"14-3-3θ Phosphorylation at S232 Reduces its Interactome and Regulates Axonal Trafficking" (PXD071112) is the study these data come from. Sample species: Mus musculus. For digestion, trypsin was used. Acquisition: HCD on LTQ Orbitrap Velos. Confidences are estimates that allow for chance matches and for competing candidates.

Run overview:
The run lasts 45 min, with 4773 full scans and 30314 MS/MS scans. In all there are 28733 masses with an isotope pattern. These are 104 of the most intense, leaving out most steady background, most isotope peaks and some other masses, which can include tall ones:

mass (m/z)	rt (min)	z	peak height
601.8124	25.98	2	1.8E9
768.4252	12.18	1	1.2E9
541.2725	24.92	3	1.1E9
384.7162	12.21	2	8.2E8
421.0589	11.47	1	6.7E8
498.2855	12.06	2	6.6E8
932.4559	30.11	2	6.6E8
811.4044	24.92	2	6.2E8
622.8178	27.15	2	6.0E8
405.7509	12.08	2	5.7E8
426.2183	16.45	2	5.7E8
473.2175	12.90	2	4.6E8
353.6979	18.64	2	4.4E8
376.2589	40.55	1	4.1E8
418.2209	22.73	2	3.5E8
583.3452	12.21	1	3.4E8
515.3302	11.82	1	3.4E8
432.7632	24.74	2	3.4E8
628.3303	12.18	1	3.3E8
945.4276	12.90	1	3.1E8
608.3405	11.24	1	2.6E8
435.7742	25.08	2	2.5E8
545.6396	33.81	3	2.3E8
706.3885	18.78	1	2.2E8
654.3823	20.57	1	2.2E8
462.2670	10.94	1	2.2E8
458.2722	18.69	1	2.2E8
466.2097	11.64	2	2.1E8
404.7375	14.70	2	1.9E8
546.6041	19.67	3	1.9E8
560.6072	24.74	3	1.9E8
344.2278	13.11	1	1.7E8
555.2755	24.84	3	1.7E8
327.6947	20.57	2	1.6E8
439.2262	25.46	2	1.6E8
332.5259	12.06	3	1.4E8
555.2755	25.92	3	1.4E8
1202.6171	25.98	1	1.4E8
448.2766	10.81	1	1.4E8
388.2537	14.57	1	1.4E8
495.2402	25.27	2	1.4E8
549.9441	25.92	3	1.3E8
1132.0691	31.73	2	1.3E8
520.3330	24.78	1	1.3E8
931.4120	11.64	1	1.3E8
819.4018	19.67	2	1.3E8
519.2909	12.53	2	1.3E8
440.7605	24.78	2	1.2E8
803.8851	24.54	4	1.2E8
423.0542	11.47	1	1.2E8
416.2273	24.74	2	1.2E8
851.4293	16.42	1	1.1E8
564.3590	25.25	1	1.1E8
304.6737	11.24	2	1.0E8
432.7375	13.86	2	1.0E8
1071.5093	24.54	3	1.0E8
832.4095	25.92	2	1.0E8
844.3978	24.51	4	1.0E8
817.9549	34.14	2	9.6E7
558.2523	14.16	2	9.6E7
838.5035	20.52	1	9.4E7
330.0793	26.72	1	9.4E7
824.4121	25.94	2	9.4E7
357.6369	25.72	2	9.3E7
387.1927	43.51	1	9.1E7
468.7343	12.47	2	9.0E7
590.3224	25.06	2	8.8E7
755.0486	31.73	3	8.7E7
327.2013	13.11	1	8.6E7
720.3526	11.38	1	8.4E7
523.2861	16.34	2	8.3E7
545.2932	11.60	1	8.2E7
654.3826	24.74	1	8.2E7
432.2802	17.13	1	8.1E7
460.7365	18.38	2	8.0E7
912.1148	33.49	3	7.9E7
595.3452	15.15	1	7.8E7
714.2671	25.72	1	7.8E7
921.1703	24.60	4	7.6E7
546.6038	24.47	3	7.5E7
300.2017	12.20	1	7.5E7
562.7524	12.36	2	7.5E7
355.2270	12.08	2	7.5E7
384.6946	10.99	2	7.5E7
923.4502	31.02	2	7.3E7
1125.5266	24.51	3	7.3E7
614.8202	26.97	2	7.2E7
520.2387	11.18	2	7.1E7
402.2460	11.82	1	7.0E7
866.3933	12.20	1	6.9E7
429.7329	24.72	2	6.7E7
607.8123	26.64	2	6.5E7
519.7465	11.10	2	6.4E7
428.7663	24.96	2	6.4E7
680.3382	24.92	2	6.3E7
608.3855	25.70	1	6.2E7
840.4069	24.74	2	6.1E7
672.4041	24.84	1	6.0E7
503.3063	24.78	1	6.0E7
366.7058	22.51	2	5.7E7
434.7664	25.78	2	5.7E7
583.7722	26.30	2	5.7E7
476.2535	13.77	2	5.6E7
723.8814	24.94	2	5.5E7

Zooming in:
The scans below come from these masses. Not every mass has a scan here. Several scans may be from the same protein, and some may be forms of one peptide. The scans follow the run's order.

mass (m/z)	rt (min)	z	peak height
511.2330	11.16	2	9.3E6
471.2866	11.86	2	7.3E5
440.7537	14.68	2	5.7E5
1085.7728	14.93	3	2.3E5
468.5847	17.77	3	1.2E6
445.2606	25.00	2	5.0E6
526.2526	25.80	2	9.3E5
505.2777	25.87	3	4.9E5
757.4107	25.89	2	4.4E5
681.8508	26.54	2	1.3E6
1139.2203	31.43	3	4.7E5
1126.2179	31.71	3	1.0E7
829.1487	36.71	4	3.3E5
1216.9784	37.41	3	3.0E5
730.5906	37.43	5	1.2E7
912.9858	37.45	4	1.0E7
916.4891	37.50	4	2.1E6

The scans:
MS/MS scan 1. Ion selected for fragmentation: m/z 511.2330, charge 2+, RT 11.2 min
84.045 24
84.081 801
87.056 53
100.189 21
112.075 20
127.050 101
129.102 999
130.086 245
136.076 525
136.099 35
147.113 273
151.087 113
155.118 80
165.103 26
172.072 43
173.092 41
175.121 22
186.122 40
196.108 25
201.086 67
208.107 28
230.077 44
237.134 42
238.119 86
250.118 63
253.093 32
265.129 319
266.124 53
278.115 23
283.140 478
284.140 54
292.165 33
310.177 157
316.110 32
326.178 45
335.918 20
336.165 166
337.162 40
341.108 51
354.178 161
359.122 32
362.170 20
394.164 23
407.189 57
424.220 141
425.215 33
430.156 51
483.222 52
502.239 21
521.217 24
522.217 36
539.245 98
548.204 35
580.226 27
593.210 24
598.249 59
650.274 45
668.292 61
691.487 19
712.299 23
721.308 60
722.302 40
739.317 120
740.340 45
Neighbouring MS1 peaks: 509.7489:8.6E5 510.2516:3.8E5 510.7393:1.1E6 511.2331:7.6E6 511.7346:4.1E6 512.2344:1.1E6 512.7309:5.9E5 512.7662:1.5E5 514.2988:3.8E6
Putative peptide: N[-17.0265]GKAEDNYK
How sure: medium
Runners-up: n/a
Fragment assignments: 129.102 is y1-H2O; 84.081 is immonium K-NH3; 136.076 is immonium Y; 283.140 is b3; 265.129 is b3-H2O; 147.113 is y1; 130.086 is y1-NH3; 336.165 is b4-H2O; 354.178 is b4; 310.177 is y2; 424.220 is y3; 739.317 is y6; 127.050 is a2; 539.245 is y4; 201.086 is internal AE; 250.118 is internal NY-CO; 668.292 is y5; 721.308 is y6-H2O; 598.249 is b6; 407.189 is y3-NH3; 87.056 is immonium N; 483.222 is b5; 341.108 is internal EDN-H2O; 430.156 is internal AEDN; 650.274 is y5-H2O; 230.077 is internal DN; 173.092 is internal AE-CO; 186.122 is internal GK; 722.302 is y6-NH3; 522.217 is y4-NH3; 425.215 is y7-H2O++; 292.165 is y2-H2O; 359.122 is internal EDN; 84.045 is immonium E-H2O; 712.299 is b7; 278.115 is internal NY

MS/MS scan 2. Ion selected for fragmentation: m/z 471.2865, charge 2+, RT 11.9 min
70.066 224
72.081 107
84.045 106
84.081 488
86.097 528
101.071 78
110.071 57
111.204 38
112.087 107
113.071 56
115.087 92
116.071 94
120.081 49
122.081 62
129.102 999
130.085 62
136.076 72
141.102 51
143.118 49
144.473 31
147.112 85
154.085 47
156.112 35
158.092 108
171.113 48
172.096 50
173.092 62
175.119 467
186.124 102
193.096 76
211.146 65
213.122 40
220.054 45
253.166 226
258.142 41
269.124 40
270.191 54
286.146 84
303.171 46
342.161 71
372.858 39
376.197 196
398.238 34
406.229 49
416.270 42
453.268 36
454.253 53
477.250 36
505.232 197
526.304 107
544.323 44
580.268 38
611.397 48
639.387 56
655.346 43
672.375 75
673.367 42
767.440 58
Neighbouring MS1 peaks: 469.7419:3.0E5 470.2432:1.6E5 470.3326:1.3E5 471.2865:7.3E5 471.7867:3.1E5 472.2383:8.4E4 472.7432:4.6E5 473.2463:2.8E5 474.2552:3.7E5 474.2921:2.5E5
Putative peptide: LRQQLQR
How sure: fairly high
Runners-up: n/a
Protein: Glucocorticoid-induced transcript 1 protein (Glcci1, Q8K3I9) (or a close relative)
Fragment assignments: 86.097 is immonium L/I; 175.119 is y1; 253.166 is b2-NH3; 158.092 is y1-NH3; 112.087 is immonium R-NH3; 526.304 is b4; 84.045 is immonium Q-NH3; 286.146 is y2-NH3; 101.071 is immonium Q; 672.375 is y5; 767.440 is b6; 639.387 is b5; 270.191 is b2; 406.229 is y6-NH3++; 611.397 is a5; 303.171 is y2; 544.323 is y4; 655.346 is y5-NH3; 416.270 is y3

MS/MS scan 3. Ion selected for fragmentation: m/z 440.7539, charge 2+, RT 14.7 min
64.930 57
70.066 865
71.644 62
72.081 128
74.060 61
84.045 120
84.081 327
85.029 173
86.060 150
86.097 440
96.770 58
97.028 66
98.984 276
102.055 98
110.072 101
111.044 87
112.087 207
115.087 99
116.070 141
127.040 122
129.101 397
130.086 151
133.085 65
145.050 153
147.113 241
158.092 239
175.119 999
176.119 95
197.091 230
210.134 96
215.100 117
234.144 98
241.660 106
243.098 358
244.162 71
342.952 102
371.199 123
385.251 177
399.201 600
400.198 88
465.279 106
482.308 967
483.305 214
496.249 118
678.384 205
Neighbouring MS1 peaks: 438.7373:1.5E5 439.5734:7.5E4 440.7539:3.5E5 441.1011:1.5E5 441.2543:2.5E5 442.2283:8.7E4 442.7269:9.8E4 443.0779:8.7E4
Putative peptide: P[+15.9949]ERPPIR
How sure: very low
Runners-up: n/a
Protein: Serine/threonine-protein phosphatase 2A regulatory subunit B'' subunit delta (Ppp2r3d, Q9Z176), if the peptide is right
Fragment assignments: 175.119 is y1; 482.308 is y4; 70.066 is immonium P; 399.201 is b3; 86.097 is immonium L/I; 243.098 is b2; 158.092 is y1-NH3; 112.087 is immonium R-NH3; 385.251 is y3; 86.060 is a1; 371.199 is a3; 84.045 is immonium E-H2O; 496.249 is b4; 215.100 is a2; 465.279 is y4-NH3; 241.660 is y4++; 102.055 is immonium E

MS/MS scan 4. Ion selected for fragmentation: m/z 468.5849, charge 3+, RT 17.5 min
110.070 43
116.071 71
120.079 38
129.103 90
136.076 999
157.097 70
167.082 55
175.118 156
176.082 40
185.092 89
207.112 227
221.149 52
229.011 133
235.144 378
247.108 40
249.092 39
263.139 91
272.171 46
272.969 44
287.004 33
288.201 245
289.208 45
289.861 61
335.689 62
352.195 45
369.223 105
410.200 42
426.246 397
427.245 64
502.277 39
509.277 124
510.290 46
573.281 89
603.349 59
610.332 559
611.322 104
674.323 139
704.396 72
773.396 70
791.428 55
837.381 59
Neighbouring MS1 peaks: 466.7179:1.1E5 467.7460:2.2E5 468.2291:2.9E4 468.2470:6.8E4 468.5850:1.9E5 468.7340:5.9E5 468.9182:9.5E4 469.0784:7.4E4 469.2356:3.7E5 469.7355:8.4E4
Putative peptide: LEPKVYTM[+15.9949]GPPR
How sure: high
Runners-up: n/a
Fragment assignments: 136.076 is immonium Y; 610.332 is y6-CH4SO; 426.246 is y4; 175.118 is y1; 674.323 is y6; 369.223 is y3; 573.281 is y5; 773.396 is y7-CH4SO; 837.381 is y7; 272.171 is y2; 352.195 is y3-NH3; 410.200 is y7-H2O++

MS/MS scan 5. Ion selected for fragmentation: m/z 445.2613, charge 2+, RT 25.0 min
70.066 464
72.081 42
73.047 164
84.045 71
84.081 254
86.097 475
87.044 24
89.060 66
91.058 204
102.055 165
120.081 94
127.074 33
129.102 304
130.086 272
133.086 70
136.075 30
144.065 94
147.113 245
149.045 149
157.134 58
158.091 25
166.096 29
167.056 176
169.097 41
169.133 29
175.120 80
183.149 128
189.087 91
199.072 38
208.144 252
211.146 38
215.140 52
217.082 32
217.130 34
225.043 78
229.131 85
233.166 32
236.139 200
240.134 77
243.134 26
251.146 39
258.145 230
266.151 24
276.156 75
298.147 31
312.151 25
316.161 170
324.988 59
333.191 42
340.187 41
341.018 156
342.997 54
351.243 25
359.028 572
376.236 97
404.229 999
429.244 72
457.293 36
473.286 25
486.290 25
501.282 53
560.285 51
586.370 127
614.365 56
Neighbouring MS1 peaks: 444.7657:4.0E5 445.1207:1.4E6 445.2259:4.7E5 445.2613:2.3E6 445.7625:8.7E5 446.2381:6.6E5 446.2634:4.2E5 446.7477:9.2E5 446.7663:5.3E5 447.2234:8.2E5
Putative peptide: unassigned

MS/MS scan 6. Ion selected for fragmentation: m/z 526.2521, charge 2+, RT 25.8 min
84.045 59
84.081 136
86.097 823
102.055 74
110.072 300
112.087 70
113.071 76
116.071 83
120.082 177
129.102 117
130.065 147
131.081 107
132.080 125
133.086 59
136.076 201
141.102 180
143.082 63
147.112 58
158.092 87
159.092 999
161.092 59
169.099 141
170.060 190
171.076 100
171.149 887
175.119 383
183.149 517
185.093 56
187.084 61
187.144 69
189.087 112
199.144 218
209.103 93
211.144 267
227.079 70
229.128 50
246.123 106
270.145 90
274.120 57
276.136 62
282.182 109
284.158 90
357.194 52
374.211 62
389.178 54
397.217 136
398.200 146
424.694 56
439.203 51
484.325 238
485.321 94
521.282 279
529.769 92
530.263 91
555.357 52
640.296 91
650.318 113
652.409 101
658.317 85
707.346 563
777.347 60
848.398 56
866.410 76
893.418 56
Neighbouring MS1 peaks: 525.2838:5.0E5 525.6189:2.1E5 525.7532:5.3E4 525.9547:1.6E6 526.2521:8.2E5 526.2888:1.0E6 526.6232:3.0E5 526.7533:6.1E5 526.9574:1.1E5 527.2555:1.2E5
Putative peptide: ASWGEFQAR
How sure: fairly high
Runners-up: n/a
Protein: Neurosecretory protein VGF (Vgf, Q0VGU4)
Fragment assignments: 159.092 is immonium W; 707.346 is y6; 175.119 is y1; 521.282 is y4; 120.082 is immonium F; 650.318 is y5; 131.081 is a2; 158.092 is y1-NH3; 102.055 is immonium E; 112.087 is immonium R-NH3; 374.211 is y3; 84.045 is immonium E-H2O; 893.418 is y7; 357.194 is y3-NH3; 229.128 is y2-NH3

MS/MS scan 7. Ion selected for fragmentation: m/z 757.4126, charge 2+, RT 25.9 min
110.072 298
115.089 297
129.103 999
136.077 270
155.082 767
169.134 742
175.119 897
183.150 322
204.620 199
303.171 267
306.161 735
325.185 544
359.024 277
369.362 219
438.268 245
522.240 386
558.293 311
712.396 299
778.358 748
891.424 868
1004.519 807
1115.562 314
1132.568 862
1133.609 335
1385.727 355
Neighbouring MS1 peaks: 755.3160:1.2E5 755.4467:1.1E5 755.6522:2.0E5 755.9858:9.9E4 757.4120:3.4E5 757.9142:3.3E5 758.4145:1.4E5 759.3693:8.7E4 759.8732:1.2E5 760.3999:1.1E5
Putative peptide: KGPVQLIQQSEMR
How sure: high
Runners-up: n/a
Protein: BTB/POZ domain-containing protein KCTD16 (Kctd16, Q5DTY9)
Fragment assignments: 175.119 is y1; 891.424 is y7; 1132.568 is y9; 1004.519 is y8; 155.082 is internal GP; 778.358 is y6; 306.161 is y2; 325.185 is internal PVQ; 522.240 is y4; 1385.727 is y12; 1115.562 is y9-NH3

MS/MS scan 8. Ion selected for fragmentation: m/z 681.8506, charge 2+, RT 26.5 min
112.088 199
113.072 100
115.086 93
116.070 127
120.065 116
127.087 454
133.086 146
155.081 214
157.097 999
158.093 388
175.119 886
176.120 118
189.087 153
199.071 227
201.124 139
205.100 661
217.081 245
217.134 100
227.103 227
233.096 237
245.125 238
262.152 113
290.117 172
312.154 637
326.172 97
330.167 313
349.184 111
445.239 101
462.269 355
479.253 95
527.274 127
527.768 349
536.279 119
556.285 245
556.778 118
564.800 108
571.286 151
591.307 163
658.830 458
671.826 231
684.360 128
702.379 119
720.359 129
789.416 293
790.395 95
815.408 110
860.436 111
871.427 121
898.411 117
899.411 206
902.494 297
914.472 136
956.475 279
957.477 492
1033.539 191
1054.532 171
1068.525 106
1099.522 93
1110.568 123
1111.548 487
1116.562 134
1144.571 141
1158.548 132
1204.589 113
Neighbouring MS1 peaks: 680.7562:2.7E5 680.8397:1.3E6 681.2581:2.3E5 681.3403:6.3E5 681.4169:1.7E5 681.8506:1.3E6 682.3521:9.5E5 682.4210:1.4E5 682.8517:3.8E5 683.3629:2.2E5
Putative peptide: DTLMISRTPEVT
How sure: high
Runners-up: n/a
Fragment assignments: 312.154 is b3-H2O; 330.167 is b3; 902.494 is y8; 789.416 is y7; 217.081 is b2; 556.285 is b5-H2O; 199.071 is b2-H2O; 112.088 is immonium R-NH3; 1033.539 is y9; 189.087 is a2; 1144.571 is b10; 201.124 is y2-H2O; 684.360 is y6-H2O; 702.379 is y6; 120.065 is y1; 564.800 is y10-H2O++; 326.172 is internal PEV

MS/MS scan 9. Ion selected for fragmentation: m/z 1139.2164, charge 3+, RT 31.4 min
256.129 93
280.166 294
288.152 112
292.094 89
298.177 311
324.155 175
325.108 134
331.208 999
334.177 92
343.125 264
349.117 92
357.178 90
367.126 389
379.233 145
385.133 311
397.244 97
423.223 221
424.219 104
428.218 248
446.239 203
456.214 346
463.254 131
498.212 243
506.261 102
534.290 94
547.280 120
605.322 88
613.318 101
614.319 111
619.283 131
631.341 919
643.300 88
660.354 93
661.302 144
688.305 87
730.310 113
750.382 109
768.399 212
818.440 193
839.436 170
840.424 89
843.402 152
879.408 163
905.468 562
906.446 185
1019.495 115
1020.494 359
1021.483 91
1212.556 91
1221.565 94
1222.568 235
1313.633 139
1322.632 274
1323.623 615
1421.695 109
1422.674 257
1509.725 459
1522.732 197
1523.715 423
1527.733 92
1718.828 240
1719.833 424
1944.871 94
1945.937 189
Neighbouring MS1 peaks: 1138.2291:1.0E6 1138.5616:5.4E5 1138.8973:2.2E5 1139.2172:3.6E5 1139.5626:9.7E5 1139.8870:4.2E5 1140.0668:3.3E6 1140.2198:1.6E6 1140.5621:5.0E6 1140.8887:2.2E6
Putative peptide: no confident match

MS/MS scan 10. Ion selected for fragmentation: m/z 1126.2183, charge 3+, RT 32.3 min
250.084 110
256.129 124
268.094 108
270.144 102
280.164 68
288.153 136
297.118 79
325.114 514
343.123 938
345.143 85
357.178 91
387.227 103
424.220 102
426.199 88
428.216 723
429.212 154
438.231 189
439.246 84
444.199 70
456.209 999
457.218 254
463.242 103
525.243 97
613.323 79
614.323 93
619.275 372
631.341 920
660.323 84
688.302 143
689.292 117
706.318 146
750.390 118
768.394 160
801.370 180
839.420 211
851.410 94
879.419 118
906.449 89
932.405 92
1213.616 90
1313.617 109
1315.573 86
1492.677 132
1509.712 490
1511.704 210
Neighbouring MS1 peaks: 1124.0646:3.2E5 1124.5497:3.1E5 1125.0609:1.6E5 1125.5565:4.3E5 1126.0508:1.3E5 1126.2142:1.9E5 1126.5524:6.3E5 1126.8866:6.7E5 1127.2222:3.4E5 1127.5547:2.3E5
Putative peptide: Q[-17.0265]SSGLYSLSSVVSVTSSSQPVTC[+57.0215]NVAHPATNTK
How sure: very low
Runners-up: n/a
Fragment assignments: 456.209 is b5; 343.123 is b4; 631.341 is y6; 428.216 is a5; 325.114 is b4-H2O; 619.275 is b6; 801.370 is b8-H2O; 768.394 is y7; 706.318 is b7; 688.302 is b7-H2O; 288.153 is internal SLS; 750.390 is y7-H2O; 1313.617 is y12; 268.094 is b3-H2O; 463.242 is y4; 387.227 is internal LSSV; 270.144 is internal PAT; 614.323 is y6-NH3; 906.449 is y17++; 613.323 is y6-H2O

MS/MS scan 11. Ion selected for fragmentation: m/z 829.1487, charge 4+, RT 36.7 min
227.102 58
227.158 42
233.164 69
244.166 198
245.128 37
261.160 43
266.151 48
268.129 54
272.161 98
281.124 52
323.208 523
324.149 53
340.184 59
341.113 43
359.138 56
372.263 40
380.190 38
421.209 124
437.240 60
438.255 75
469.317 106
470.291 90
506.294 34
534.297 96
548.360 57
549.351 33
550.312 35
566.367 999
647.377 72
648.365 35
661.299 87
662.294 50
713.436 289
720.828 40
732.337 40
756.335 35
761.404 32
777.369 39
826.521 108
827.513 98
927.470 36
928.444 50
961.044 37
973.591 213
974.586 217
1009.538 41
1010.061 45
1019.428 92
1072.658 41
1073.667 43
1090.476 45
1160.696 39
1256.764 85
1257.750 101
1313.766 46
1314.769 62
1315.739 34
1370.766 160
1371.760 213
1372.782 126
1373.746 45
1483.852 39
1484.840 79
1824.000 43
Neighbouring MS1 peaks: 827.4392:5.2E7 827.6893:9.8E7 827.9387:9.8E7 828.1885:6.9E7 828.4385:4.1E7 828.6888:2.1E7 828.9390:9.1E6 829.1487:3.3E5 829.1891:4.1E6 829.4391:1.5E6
Putative peptide: ESKYGPPC[+57.0215]PPC[+57.0215]PAPEFEGGPSVFLFPPKPK
How sure: fairly high
Runners-up: n/a
Protein: Anti-dectin-1 15E2 heavy chain (A0A097PUH2)
Fragment assignments: 566.367 is y5; 323.208 is internal PPK; 713.436 is y6; 974.586 is y8 13C; 973.591 is y8; 244.166 is y2; 826.521 is y7; 469.317 is y4; 1314.769 is y12 13C; 266.151 is internal PAP; 1313.766 is y12; 1073.667 is y9 13C; 1072.658 is y9; 372.263 is y3; 380.190 is b7++

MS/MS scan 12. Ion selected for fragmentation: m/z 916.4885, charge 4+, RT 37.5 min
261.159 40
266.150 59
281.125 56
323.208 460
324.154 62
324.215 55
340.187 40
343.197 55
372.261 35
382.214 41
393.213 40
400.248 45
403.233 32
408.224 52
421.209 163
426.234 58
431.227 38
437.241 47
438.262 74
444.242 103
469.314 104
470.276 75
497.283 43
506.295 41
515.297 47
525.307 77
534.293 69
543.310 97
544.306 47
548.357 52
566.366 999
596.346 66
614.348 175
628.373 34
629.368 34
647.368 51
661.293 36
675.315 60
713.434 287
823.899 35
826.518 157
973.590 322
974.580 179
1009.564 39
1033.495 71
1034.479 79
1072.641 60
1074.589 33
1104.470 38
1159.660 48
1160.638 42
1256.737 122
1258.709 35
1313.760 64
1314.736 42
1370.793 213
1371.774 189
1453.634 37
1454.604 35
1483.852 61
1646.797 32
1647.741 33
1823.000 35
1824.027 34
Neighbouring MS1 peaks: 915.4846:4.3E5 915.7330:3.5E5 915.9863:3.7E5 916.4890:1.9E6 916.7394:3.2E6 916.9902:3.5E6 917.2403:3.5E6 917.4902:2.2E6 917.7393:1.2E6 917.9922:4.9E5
Putative peptide: VDKTVAPSTC[+57.0215]SK[+14.0157]PTC[+57.0215]PPPELLGGPSVFIFPPKPK
How sure: very low
Runners-up: n/a
Fragment assignments: 566.366 is y5; 323.208 is internal PPK; 973.590 is y8; 713.434 is y6; 1370.793 is y13; 614.348 is b6; 421.209 is internal PPPE; 826.518 is y7; 1256.737 is y11; 469.314 is y4; 444.242 is b4; 543.310 is b5; 525.307 is b5-H2O; 470.276 is internal FPPK; 534.293 is internal PPPEL; 596.346 is b6-H2O; 1313.760 is y12; 324.154 is internal PPE; 1483.852 is y14; 1072.641 is y9; 675.315 is internal PSTC[+57.0215]SK[+14.0157]; 426.234 is b4-H2O; 343.197 is b3; 437.241 is internal PPEL; 261.159 is internal FI; 340.187 is internal PEL; 431.227 is internal PSVF; 372.261 is y3; 823.899 is b15++; 1646.797 is b15

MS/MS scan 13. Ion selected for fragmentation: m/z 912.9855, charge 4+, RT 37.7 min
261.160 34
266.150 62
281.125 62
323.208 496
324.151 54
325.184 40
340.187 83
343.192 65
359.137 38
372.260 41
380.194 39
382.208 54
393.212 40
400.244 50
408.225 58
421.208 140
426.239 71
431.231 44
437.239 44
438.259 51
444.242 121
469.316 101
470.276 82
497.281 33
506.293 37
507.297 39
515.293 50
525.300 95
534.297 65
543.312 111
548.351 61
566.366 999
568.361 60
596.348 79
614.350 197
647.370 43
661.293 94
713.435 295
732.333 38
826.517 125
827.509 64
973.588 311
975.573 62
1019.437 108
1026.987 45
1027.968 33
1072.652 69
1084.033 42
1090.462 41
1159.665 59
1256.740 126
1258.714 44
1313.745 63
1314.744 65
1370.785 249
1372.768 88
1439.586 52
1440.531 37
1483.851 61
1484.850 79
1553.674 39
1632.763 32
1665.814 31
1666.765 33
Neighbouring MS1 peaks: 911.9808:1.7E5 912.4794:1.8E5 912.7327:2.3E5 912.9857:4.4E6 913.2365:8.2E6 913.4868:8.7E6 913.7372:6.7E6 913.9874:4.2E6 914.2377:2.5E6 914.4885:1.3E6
Putative peptide: VDKTVAPSTC[+57.0215]SKPTC[+57.0215]PPPELLGGPSVFIFPPKPK
How sure: high
Runners-up: n/a
Fragment assignments: 566.366 is y5; 323.208 is internal PPK; 973.588 is y8; 713.435 is y6; 1370.785 is y13; 614.350 is b6; 421.208 is internal PPPE; 1256.740 is y11; 826.517 is y7; 444.242 is b4; 543.312 is b5; 469.316 is y4; 525.300 is b5-H2O; 661.293 is internal PSTC[+57.0215]SK; 340.187 is internal PEL; 470.276 is internal FPPK; 1484.850 is y14 13C; 596.348 is b6-H2O; 426.239 is b4-H2O; 1072.652 is y9; 1314.744 is y12 13C; 343.192 is b3; 1313.745 is y12; 1483.851 is y14; 1159.665 is y10; 408.225 is internal FIF; 1026.987 is b19++; 437.239 is internal PPEL; 431.231 is internal PSVF; 647.370 is internal PPPELL; 372.260 is y3; 325.184 is b3-H2O; 507.297 is internal VFIF; 359.137 is internal PTC[+57.0215]; 261.160 is internal FI; 1632.763 is b15

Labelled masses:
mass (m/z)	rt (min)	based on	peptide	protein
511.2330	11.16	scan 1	N[-17.0265]GKAEDNYK (uncertain)	-
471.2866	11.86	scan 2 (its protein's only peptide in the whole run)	LRQQLQR	Glcci1 (or a close relative) (rests on one peptide)
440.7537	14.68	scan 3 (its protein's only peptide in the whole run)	P[+15.9949]ERPPIR (only a guess)	Ppp2r3d, if the peptide is right (rests on one peptide)
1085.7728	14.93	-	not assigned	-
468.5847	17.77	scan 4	LEPKVYTM[+15.9949]GPPR	-
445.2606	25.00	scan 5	not assigned	-
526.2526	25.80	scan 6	ASWGEFQAR	Vgf
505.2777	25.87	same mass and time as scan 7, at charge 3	KGPVQLIQQSEMR	Kctd16
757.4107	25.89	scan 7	KGPVQLIQQSEMR	Kctd16
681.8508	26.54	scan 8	DTLMISRTPEVT	-
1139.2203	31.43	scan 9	not assigned	-
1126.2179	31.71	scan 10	Q[-17.0265]SSGLYSLSSVVSVTSSSQPVTC[+57.0215]NVAHPATNTK (only a guess)	-
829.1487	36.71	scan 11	ESKYGPPC[+57.0215]PPC[+57.0215]PAPEFEGGPSVFLFPPKPK	Anti-dectin-1 15E2 heavy chain (A0A097PUH2)
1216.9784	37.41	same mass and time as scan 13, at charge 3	VDKTVAPSTC[+57.0215]SKPTC[+57.0215]PPPELLGGPSVFIFPPKPK	-
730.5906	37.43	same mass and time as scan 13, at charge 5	VDKTVAPSTC[+57.0215]SKPTC[+57.0215]PPPELLGGPSVFIFPPKPK	-
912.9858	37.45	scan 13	VDKTVAPSTC[+57.0215]SKPTC[+57.0215]PPPELLGGPSVFIFPPKPK	-
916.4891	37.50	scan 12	VDKTVAPSTC[+57.0215]SK[+14.0157]PTC[+57.0215]PPPELLGGPSVFIFPPKPK (only a guess)	-